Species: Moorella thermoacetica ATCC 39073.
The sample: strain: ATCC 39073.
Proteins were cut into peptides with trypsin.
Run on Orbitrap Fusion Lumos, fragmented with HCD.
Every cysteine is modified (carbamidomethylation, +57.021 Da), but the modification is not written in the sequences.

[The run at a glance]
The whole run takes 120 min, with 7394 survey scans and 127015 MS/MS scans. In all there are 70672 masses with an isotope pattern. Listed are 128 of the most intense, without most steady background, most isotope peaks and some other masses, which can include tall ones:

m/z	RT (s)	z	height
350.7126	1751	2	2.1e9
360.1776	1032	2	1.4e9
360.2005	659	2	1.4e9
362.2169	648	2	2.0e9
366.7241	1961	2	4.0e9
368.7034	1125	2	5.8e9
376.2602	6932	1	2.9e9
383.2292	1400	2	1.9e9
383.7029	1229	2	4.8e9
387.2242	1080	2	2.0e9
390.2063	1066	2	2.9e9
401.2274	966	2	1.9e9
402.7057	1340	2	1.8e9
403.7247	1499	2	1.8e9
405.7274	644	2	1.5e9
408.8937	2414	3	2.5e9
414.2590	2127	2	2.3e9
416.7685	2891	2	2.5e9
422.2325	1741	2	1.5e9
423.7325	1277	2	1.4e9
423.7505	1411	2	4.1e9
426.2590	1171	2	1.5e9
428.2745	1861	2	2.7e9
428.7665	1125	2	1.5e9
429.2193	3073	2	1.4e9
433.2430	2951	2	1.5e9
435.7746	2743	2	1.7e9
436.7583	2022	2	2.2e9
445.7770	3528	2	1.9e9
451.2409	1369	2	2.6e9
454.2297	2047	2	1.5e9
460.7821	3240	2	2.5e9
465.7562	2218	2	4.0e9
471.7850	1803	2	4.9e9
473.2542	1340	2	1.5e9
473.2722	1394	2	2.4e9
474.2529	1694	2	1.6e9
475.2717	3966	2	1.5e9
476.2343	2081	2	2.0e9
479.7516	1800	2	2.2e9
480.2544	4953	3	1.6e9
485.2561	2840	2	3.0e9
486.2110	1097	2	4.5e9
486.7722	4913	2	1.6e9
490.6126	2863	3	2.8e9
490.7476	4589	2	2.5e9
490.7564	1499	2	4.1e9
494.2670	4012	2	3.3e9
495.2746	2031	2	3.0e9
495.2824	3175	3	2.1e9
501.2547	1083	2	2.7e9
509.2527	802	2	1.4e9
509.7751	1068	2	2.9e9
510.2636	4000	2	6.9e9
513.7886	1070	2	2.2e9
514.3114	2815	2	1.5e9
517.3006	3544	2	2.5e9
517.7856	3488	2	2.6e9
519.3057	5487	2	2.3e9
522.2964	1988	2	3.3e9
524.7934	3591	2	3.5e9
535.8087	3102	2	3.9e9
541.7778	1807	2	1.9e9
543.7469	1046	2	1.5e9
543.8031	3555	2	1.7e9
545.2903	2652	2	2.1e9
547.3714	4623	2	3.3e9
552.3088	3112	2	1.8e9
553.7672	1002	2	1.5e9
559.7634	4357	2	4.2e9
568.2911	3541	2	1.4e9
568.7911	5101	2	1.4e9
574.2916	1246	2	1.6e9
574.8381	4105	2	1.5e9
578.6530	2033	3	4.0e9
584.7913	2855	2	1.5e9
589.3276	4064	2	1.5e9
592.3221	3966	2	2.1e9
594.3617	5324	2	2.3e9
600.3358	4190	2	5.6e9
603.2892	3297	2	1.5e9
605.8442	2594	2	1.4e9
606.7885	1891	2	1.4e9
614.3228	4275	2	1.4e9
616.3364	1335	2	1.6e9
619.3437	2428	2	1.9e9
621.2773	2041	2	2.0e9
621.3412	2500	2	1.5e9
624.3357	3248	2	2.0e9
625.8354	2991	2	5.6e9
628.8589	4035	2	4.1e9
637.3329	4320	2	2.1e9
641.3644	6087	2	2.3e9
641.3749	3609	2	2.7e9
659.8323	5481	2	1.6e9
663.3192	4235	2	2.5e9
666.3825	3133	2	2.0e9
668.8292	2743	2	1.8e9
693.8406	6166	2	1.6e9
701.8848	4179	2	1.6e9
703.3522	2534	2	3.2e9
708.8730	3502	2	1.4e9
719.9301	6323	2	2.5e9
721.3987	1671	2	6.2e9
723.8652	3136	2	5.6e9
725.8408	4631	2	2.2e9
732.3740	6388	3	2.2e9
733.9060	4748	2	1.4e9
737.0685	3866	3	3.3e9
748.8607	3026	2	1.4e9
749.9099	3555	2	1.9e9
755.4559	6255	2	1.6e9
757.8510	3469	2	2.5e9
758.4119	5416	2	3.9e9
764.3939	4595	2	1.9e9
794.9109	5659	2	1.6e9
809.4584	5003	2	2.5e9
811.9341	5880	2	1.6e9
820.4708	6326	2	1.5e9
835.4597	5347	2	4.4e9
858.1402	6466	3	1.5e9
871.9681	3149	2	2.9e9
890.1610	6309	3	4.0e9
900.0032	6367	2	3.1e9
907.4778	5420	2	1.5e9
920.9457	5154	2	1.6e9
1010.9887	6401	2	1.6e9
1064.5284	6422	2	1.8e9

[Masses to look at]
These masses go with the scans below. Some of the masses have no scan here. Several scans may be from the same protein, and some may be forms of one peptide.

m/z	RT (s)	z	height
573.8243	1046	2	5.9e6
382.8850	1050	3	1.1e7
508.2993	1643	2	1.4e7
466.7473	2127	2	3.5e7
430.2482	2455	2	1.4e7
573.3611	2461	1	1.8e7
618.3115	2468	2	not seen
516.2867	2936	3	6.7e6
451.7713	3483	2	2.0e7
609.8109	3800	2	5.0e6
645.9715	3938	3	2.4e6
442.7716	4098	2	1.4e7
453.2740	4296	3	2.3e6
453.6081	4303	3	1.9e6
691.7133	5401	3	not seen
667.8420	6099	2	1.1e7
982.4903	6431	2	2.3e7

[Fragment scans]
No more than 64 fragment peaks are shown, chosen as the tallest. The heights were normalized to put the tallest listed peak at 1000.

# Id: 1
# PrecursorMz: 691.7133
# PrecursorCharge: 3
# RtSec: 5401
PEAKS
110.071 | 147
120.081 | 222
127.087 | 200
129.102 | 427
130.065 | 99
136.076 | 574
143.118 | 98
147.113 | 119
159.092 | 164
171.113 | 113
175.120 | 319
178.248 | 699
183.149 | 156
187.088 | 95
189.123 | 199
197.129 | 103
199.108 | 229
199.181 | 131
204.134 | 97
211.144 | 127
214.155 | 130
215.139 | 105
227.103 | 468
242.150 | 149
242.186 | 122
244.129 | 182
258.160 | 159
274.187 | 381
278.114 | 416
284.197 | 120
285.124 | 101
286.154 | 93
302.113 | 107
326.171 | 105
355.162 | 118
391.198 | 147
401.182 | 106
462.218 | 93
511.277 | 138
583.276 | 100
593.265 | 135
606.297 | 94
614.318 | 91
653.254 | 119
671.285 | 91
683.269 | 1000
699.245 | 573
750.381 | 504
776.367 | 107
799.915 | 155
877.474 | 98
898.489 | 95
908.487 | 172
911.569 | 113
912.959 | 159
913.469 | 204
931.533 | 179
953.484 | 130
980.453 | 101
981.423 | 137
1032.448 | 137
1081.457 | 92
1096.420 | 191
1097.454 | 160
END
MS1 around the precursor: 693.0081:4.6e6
Interpreted peaks: -
Sequence: no confident match

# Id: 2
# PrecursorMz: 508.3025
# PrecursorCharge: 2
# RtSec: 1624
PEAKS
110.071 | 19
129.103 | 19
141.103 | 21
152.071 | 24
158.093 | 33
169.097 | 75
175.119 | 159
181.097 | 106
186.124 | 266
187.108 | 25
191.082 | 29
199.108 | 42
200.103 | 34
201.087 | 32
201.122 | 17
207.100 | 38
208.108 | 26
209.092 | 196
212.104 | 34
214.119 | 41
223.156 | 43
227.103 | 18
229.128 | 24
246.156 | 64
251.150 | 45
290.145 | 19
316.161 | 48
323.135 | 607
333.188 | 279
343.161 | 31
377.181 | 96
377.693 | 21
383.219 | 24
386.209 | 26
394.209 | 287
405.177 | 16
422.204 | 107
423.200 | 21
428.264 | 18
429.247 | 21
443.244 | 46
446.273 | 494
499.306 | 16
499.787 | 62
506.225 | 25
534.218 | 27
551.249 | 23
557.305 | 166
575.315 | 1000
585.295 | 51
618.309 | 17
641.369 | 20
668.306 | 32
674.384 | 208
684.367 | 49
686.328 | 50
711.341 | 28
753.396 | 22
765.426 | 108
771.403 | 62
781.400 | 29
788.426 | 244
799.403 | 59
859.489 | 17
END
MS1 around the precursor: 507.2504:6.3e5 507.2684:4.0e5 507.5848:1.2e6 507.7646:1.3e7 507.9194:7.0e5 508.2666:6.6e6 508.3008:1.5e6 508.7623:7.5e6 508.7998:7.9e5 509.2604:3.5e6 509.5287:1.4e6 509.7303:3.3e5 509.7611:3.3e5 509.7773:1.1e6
Interpreted peaks: 175.119 y1, 859.489 y7, 641.369 b5, 158.093 y1-NH3, 499.787 prec-NH3^2+
Sequence: REELLLSR
Match probability: 55%
Other candidates: KGRILTGDR (5%)
Different peptides fit this precursor.
Protein: Transcription termination factor Rho (rho, Q2RFV5), if the peptide is right
Apparently also in the isolation window: EPNVELSAR/2 at m/z 507.76, with 227.103 b2, 246.156 y2, 333.188 y3, 446.273 y4, 575.315 y5, 674.384 y6, 788.426 y7

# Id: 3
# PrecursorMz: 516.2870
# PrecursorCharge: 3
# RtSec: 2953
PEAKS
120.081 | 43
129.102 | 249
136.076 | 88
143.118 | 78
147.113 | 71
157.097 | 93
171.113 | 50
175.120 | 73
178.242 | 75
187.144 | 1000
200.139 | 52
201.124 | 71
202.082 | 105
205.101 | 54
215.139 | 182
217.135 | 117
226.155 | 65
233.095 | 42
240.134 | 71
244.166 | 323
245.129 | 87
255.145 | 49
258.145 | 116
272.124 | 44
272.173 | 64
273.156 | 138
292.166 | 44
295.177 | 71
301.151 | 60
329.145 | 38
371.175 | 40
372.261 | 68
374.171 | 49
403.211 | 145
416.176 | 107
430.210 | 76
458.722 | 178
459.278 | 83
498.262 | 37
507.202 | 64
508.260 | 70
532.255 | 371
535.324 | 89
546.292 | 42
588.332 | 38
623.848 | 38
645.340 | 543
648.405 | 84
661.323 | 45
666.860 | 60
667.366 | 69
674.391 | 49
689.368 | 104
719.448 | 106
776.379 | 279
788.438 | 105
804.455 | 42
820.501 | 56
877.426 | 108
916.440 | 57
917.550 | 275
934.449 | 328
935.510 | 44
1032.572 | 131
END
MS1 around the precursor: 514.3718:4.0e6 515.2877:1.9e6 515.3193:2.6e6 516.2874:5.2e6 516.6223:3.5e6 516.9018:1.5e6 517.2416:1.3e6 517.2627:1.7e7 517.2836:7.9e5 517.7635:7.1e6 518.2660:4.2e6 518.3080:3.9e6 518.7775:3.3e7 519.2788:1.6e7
Interpreted peaks: 147.113 y1, 244.166 y2, 372.261 y3, 535.324 y4, 648.405 y5, 719.448 y6, 820.501 y7, 917.550 y8, 459.278 y8^2+, 1032.572 y9, 666.860 y13^2+, 215.139 b2, 129.102 y1-H2O, 226.155 y2-H2O, 187.144 a2, 202.082 int(SGG), 272.124 int(GVD), 301.151 int(SGGV), 329.145 int(GGVD), 546.292 int(PTALY), 674.391 int(PTALYK), 136.076 imm Y, 667.366 y13^2+ isotope
Sequence: TLSGGVDPTALYKPK
Match probability: 99%
Protein: Transcription termination factor Rho (rho, Q2RFV5)
Apparently also in the isolation window: VGTMIEMPR/2 at m/z 517.26, with 157.097 b2, 175.120 y1, 258.145 b3, 272.173 y2, 403.211 y3, 532.255 y4, 645.340 y5, 776.379 y6, 877.426 y7, 934.449 y8

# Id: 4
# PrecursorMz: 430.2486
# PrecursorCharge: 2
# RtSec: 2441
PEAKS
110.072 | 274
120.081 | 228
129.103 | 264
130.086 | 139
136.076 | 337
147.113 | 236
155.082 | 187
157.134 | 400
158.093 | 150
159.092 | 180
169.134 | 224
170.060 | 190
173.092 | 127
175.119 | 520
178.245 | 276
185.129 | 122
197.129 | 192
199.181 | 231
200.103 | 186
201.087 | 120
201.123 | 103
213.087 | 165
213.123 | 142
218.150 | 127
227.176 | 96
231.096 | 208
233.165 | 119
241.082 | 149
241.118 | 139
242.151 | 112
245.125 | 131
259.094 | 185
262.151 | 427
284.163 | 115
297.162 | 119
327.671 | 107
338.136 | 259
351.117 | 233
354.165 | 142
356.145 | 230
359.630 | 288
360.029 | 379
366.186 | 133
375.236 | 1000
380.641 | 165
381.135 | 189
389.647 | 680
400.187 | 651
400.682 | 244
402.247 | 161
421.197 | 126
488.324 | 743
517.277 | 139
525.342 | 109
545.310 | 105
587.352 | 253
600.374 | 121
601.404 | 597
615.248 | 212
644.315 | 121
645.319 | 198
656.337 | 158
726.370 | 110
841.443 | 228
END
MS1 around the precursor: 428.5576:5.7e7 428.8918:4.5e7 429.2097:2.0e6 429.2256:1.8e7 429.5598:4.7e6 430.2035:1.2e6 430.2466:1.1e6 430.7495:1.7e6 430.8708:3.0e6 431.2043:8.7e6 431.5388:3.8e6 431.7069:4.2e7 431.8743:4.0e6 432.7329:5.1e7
Interpreted peaks: 175.119 y1, 262.151 y2, 375.236 y3, 488.324 y4, 601.404 y5, 259.094 b2, 158.093 y1-NH3, 245.125 y2-NH3, 241.082 b2-H2O, 354.165 b3-H2O, 231.096 a2
Sequence: EELLLSR
Match probability: 95%
Protein: Transcription termination factor Rho (rho, Q2RFV5)

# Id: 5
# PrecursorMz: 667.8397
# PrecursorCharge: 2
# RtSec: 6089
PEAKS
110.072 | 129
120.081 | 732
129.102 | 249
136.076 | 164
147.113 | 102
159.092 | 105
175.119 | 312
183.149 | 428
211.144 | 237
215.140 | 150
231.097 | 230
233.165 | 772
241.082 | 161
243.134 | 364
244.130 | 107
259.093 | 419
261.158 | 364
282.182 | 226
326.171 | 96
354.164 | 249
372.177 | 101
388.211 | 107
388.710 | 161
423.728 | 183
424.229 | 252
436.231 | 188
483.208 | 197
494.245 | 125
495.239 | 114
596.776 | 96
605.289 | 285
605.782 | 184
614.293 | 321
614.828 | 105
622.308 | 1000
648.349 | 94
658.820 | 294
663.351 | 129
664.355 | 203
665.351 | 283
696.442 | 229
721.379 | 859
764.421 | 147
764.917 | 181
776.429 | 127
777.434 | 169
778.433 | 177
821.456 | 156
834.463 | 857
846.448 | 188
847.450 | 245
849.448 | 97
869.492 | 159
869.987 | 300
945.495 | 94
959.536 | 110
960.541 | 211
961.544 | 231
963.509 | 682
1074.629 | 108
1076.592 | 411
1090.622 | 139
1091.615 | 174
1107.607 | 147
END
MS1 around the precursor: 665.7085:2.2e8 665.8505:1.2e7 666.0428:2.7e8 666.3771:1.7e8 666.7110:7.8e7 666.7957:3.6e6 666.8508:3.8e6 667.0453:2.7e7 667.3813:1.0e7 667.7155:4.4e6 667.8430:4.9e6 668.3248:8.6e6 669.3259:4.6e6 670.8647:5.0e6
Interpreted peaks: 175.119 y1, 436.231 y3, 622.308 y4, 721.379 y5, 834.463 y6, 963.509 y7, 1076.592 y8, 259.093 b2, 372.177 b3, 605.289 y4-NH3, 945.495 y7-H2O, 241.082 b2-H2O, 354.164 b3-H2O, 483.208 b4-H2O, 231.097 a2, 215.140 int(EL-CO), 243.134 int(EL), 120.081 imm F, 159.092 imm W
Sequence: EELELVWNFR
Match probability: 99%
Protein: Transcription termination factor Rho (rho, Q2RFV5)

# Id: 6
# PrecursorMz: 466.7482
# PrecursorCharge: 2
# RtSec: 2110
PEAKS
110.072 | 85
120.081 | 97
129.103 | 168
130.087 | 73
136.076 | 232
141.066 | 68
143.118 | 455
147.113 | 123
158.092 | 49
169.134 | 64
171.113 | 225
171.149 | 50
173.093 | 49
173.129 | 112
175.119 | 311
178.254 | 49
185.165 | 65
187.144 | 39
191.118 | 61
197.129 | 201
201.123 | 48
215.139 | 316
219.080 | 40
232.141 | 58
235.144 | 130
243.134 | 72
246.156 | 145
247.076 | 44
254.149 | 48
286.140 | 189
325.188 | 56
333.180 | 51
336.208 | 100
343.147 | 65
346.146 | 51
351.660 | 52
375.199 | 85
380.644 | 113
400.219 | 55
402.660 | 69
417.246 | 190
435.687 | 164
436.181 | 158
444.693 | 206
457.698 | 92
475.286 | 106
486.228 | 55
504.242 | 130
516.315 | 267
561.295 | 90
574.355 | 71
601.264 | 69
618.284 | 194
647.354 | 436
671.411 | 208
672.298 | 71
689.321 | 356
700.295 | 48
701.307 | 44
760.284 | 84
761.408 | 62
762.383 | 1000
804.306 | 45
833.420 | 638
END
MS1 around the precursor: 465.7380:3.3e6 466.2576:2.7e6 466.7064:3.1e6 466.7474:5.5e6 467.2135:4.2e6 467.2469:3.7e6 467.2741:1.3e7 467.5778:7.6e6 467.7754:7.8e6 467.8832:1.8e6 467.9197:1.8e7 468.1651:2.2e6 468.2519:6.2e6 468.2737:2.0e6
Interpreted peaks: 175.119 y1, 417.246 y3, 516.315 y4, 647.354 y5, 762.383 y6, 833.420 y7, 171.113 b2, 286.140 b3, 158.092 y1-NH3, 400.219 y3-NH3, 143.118 a2, 215.139 int(LE-CO), 219.080 int(DM-CO), 243.134 int(LE), 247.076 int(DM), 346.146 int(DMV)
Sequence: VADMVLER
Match probability: 99%
Protein: Transcription termination factor Rho (rho, Q2RFV5)

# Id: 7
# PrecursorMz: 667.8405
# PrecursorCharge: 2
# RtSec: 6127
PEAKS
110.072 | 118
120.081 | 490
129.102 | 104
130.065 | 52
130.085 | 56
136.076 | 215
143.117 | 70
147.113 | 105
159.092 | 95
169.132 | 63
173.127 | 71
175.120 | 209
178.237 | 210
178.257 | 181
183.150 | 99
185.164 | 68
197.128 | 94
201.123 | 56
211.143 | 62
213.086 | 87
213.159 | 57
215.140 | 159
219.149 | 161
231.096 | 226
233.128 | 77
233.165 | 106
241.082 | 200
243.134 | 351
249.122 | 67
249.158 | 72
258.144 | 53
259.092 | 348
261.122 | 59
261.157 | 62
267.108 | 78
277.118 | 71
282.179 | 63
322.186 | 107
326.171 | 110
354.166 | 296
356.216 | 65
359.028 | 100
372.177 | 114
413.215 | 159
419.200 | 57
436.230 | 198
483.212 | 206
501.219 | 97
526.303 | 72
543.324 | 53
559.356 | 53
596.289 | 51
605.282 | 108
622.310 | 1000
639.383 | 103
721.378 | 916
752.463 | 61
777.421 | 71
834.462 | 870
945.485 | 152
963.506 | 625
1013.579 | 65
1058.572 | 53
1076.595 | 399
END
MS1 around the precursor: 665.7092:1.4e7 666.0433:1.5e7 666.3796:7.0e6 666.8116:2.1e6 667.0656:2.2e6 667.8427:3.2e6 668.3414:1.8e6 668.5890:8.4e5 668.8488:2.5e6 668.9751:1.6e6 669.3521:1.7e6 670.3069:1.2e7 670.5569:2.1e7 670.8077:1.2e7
The same precursor as scan 5. Recurring here: that scan's b3, y1, y3, y4, y5, y6, y7 and y8.
Interpreted peaks: 175.120 y1, 322.186 y2, 436.230 y3, 622.310 y4, 721.378 y5, 834.462 y6, 963.506 y7, 1076.595 y8, 259.092 b2, 372.177 b3, 501.219 b4, 419.200 y3-NH3, 605.282 y4-NH3, 1058.572 y8-H2O, 241.082 b2-H2O, 354.166 b3-H2O, 483.212 b4-H2O, 596.289 b5-H2O, 231.096 a2, 185.164 int(LV-CO), 213.159 int(LV), 215.140 int(EL-CO), 243.134 int(EL), 356.216 int(LEL), 120.081 imm F, 159.092 imm W
Sequence: EELELVWNFR
Match probability: 99%
Protein: Transcription termination factor Rho (rho, Q2RFV5)

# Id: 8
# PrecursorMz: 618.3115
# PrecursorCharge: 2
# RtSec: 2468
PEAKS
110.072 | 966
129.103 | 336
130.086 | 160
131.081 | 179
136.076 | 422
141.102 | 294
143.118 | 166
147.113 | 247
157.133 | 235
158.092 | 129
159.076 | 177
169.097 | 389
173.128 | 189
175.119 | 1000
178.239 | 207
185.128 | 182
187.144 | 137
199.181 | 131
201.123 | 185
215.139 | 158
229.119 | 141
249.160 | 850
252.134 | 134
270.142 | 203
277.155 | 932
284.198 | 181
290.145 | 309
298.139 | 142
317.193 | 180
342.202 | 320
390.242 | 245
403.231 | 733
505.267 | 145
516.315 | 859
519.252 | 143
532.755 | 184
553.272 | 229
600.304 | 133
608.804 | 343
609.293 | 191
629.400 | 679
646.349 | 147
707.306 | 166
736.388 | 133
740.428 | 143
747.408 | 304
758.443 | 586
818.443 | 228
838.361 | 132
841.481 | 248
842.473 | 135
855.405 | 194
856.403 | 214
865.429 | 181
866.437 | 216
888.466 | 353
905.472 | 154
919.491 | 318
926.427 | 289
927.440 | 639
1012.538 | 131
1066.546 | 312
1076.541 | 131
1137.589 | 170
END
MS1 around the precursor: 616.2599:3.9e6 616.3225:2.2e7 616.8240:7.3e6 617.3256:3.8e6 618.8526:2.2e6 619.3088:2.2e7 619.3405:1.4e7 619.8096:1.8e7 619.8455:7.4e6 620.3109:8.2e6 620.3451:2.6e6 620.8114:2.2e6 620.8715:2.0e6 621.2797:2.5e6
Interpreted peaks: 175.119 y1, 290.145 y2, 403.231 y3, 516.315 y4, 629.400 y5, 758.443 y6, 905.472 y7, 1076.541 y9, 159.076 b2, 158.092 y1-NH3, 740.428 y6-H2O, 841.481 y7-CH4SO, 1012.538 y9-CH4SO, 131.081 a2, 608.804 prec-H2O^2+, 609.293 prec-NH3^2+, 342.202 int(ILD)
Sequence: GTGNM[Oxidation]ELILDR picked at isotope +1
Match probability: 99%
Protein: Transcription termination factor Rho (rho, Q2RFV5)

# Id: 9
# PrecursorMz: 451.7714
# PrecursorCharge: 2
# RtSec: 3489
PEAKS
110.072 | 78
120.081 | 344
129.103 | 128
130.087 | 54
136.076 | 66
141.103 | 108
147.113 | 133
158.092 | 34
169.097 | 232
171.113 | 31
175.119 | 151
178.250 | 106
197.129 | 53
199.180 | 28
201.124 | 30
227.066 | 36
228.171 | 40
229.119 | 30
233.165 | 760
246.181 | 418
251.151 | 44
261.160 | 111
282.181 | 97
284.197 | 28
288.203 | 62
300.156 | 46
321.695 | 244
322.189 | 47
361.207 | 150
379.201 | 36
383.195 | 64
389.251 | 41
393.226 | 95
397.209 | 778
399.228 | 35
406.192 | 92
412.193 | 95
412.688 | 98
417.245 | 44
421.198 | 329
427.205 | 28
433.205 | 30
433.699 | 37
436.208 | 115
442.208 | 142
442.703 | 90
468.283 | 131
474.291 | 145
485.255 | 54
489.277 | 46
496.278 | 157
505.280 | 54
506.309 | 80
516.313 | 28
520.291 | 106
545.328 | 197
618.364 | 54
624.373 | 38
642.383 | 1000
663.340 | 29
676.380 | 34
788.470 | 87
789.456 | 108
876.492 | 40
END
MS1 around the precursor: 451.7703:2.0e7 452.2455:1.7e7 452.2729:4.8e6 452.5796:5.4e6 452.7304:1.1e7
Interpreted peaks: 147.113 y1, 246.181 y2, 361.207 y3, 474.291 y4, 545.328 y5, 642.383 y6, 321.695 y6^2+, 789.456 y7, 261.160 b2, 129.103 y1-H2O, 130.087 y1-NH3, 228.171 y2-H2O, 624.373 y6-H2O, 233.165 a2, 141.103 int(PA-CO), 169.097 int(PA), 201.124 int(ID-CO), 229.119 int(ID), 282.181 int(PAI), 300.156 int(AID), 397.209 int(PAID), 496.278 int(PAIDV), 120.081 imm F
Sequence: IFPAIDVK
Match probability: 99%
Protein: Transcription termination factor Rho (rho, Q2RFV5)

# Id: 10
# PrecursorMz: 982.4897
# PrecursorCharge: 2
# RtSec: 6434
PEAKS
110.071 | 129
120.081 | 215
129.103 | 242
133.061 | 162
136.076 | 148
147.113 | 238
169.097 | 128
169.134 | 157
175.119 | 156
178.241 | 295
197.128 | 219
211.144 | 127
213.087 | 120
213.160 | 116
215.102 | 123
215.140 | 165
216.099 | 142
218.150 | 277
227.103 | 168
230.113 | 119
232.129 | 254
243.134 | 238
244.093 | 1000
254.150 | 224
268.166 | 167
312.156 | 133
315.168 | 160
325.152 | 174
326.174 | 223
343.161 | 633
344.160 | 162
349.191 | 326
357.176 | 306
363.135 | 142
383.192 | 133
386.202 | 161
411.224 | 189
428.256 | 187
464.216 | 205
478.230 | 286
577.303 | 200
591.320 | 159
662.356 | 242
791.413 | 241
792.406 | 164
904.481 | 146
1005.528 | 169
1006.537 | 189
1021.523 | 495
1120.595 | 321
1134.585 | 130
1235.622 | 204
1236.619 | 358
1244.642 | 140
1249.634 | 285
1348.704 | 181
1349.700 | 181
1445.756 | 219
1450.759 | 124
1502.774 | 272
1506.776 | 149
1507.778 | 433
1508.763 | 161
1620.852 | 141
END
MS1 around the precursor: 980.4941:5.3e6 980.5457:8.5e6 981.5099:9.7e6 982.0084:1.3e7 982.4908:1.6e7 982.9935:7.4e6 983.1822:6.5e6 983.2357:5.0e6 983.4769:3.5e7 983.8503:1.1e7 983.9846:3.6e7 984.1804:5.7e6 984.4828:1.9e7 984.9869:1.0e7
Interpreted peaks: 147.113 y1, 349.191 y3, 464.216 y4, 577.303 y5, 1021.523 y9, 1120.595 y10, 1249.634 y11, 1348.704 y12, 1445.756 y13, 1502.774 y14, 129.103 y1-H2O, 169.097 b2-H2O, 254.150 int(GPV), 326.174 int(PVE), 363.135 int(SSGM), 383.192 int(GPVE), 1349.700 y12 isotope
Sequence: VSSGMGPVEVTETLIDAMK
Match probability: 99%
Protein: Transcription termination factor Rho (rho, Q2RFV5)

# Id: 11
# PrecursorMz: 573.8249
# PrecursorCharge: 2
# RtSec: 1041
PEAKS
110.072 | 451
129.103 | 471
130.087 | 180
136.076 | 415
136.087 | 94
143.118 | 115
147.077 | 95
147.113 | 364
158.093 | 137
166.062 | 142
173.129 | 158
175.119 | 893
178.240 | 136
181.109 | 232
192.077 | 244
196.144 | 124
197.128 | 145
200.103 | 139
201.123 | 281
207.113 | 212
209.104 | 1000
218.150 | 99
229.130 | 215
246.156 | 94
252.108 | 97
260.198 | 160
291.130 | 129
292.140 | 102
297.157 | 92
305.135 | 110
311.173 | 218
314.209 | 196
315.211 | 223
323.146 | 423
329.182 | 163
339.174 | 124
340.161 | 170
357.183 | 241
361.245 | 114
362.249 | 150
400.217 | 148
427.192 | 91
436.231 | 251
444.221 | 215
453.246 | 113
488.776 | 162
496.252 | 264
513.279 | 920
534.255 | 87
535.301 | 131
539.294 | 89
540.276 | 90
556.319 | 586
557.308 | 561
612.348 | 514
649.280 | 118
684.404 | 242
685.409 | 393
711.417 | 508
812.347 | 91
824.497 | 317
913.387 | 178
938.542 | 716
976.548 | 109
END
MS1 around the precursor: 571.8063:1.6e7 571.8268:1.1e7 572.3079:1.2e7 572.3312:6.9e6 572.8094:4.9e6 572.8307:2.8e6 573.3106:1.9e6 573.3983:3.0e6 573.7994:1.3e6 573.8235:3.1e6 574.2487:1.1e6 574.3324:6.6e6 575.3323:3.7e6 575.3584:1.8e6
Interpreted peaks: 175.119 y1, 513.279 y5, 612.348 y6, 711.417 y7, 824.497 y8, 938.542 y9, 209.104 b2, 323.146 b3, 436.231 b4, 535.301 b5, 158.093 y1-NH3, 496.252 y5-NH3, 305.135 b3-H2O, 181.109 a2, 197.128 int(VP), 252.108 int(HN), 110.072 imm H
Sequence: AHNLVVPPSGR
Match probability: 99%
Protein: Transcription termination factor Rho (rho, Q2RFV5)
Apparently also in the isolation window: AYTYDNGSEK/2 at m/z 574.25, with 147.113 y1, 534.255 y5, 649.280 y6, 812.347 y7, 913.387 y8

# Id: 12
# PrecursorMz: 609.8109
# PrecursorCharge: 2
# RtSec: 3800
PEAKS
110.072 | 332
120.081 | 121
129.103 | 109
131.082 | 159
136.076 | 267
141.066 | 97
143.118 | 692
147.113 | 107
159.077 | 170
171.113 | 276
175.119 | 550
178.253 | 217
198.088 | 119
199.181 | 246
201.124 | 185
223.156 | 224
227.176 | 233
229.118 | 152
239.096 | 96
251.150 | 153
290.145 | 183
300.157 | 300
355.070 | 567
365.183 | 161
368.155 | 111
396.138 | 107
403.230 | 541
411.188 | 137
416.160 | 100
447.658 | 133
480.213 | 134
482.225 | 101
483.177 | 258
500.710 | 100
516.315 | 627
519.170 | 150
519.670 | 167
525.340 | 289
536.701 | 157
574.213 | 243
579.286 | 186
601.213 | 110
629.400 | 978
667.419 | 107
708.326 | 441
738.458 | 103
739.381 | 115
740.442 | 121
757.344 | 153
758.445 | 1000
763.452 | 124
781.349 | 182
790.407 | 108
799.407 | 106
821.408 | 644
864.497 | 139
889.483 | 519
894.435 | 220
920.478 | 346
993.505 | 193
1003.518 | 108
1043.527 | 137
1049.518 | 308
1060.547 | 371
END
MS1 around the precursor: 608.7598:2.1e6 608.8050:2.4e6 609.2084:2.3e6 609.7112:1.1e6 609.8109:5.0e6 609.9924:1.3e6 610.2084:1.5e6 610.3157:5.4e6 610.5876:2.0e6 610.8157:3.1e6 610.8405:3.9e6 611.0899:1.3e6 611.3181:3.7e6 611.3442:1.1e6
Interpreted peaks: 175.119 y1, 290.145 y2, 403.230 y3, 516.315 y4, 629.400 y5, 758.445 y6, 889.483 y7, 1003.518 y8, 1060.547 y9, 159.077 b2, 1043.527 y9-NH3, 141.066 b2-H2O, 198.088 b3-H2O, 131.082 a2
Sequence: GTGNMELILDR
Match probability: 99%
Protein: Transcription termination factor Rho (rho, Q2RFV5)

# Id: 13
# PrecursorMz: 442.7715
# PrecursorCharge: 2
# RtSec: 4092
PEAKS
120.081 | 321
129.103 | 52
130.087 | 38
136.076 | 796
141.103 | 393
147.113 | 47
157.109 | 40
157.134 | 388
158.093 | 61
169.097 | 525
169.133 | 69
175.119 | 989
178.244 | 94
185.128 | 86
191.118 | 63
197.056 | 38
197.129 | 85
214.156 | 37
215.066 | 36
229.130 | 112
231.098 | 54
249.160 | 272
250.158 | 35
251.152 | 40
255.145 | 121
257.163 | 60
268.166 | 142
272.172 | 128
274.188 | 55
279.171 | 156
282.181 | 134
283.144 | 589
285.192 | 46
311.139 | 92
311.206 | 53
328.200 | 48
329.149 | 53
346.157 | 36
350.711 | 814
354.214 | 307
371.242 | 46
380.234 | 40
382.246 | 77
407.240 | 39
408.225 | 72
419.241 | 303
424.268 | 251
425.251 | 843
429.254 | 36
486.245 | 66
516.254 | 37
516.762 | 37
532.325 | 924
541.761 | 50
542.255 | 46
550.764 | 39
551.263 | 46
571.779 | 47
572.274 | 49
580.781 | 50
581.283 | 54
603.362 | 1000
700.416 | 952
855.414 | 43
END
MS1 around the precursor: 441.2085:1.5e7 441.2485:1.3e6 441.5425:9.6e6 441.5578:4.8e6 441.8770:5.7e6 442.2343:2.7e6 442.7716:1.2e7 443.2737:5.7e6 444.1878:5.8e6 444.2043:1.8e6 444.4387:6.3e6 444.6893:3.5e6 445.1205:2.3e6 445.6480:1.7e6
Interpreted peaks: 175.119 y1, 272.172 y2, 419.241 y3, 532.325 y4, 603.362 y5, 700.416 y6, 350.711 y6^2+, 185.128 b2, 282.181 b3, 157.109 y1-H2O, 158.093 y1-NH3, 255.145 y2-NH3, 157.134 a2, 141.103 int(PA-CO), 169.097 int(PA), 120.081 imm F
Sequence: ALPALFPR
Match probability: 99%
Protein: Transcription termination factor Rho (rho, Q2RFV5)

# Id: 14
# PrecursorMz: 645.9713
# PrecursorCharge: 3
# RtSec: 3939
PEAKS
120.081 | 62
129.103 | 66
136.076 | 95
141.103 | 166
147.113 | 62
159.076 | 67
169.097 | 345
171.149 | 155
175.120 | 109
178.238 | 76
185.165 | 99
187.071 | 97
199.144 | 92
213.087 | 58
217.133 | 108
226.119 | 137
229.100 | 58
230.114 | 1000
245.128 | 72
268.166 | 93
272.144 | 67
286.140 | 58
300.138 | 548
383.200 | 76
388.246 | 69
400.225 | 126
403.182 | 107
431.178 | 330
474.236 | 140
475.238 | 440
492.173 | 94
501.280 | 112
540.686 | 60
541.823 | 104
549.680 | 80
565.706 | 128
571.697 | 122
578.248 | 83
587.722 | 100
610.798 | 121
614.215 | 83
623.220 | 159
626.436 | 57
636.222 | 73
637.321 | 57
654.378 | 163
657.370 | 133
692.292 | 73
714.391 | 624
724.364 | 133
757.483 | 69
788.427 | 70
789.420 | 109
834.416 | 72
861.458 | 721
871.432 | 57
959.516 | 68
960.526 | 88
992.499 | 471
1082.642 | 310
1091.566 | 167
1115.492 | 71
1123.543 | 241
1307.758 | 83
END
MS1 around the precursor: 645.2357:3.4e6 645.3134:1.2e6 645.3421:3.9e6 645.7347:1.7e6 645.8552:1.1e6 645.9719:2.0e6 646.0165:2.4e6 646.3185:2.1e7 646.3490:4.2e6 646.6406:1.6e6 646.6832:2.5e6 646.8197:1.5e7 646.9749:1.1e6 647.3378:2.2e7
Interpreted peaks: 147.113 y1, 724.364 y6, 871.432 y7, 1115.492 y9, 187.071 b2, 286.140 b3, 129.103 y1-H2O, 159.076 a2, 120.081 imm F
Sequence: GEVISSTFDEFPEN[Deamidated]HVK
Match probability: 70%
Protein: Transcription termination factor Rho (rho, Q2RFV5), if the peptide is right

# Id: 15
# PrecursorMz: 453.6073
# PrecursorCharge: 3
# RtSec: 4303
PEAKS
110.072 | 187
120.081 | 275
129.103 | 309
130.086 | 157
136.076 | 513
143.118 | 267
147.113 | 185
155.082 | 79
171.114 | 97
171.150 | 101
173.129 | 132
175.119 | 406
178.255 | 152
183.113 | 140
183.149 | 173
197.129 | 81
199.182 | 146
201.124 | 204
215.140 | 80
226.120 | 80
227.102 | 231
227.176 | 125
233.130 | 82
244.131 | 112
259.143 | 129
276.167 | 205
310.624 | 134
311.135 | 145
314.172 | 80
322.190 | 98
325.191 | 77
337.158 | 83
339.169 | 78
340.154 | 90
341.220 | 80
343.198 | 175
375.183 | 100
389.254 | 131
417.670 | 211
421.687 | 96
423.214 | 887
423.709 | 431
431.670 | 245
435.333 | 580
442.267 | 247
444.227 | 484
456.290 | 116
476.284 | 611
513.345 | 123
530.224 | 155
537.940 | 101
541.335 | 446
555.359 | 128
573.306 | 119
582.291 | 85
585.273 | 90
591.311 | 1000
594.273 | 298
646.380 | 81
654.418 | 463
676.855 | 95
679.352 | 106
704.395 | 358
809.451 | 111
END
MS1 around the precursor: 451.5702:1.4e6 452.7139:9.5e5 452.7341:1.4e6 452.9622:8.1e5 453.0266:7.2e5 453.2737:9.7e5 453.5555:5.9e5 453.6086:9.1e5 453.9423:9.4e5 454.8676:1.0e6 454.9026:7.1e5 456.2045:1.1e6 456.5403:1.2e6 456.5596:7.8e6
Interpreted peaks: 175.119 y1, 276.167 y2, 389.254 y3, 476.284 y4, 591.311 y5, 704.395 y6, 244.131 b2, 343.198 b3, 442.267 b4, 541.335 b5, 654.418 b6, 259.143 y2-NH3, 573.306 y5-H2O, 226.120 b2-H2O, 227.102 b2-NH3, 325.191 b3-H2O, 314.172 int(DVV)
Sequence: KDVVVLLDSITR picked at isotope +1
Match probability: 99%
Protein: Transcription termination factor Rho (rho, Q2RFV5)

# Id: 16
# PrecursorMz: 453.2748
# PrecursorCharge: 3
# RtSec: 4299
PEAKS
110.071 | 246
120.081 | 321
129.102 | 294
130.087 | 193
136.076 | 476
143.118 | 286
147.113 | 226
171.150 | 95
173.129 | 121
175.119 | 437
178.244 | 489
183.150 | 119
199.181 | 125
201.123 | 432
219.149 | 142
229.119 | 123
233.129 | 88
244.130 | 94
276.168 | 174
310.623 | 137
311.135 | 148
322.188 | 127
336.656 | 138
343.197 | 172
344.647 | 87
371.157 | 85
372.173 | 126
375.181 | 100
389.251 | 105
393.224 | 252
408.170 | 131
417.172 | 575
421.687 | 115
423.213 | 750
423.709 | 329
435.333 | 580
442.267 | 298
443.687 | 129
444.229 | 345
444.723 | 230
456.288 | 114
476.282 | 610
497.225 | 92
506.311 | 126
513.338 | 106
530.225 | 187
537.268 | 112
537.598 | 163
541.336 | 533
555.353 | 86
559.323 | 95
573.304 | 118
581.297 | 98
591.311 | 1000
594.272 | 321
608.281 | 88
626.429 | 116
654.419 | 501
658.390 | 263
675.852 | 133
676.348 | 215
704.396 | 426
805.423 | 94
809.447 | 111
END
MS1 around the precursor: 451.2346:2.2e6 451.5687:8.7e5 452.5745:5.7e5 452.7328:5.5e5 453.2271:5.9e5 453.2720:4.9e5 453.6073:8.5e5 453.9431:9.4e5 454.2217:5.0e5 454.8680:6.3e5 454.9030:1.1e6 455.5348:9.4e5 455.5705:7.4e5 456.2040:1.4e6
Interpreted peaks: 175.119 y1, 276.168 y2, 389.251 y3, 476.282 y4, 591.311 y5, 704.396 y6, 244.130 b2, 343.197 b3, 442.267 b4, 541.336 b5, 654.419 b6, 573.304 y5-H2O, 513.338 a5, 626.429 a6
Sequence: KDVVVLLDSITR
Match probability: 99%
Protein: Transcription termination factor Rho (rho, Q2RFV5)

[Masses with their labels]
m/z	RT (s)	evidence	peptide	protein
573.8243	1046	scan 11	AHNLVVPPSGR	rho
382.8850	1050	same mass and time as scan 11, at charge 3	AHNLVVPPSGR	rho
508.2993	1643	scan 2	REELLLSR (uncertain)	rho, if the peptide is right
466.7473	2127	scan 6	VADMVLER	rho
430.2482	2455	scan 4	EELLLSR	rho
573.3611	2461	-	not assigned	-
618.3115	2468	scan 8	GTGNM[Oxidation]ELILDR picked at isotope +1	rho
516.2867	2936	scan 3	TLSGGVDPTALYKPK	rho
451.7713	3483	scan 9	IFPAIDVK	rho
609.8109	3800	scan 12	GTGNMELILDR	rho
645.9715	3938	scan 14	GEVISSTFDEFPEN[Deamidated]HVK (uncertain)	rho, if the peptide is right
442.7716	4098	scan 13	ALPALFPR	rho
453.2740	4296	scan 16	KDVVVLLDSITR	rho
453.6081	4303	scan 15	KDVVVLLDSITR picked at isotope +1	rho
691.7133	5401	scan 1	not assigned	-
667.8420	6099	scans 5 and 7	EELELVWNFR	rho
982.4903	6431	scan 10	VSSGMGPVEVTETLIDAMK	rho

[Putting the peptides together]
- Scans 3, 4, 5, 6, 7, 8, 9, 10, 11, 12, 13, 15 and 16: 10 peptides of Transcription termination factor Rho (rho, Q2RFV5). These scans cover residues 247-254, 263-274, 278-303, 342-352, 359-366, 373-389, 391-409 and 420-427 of its 429 residues. Scans 2 and 14 may belong here too.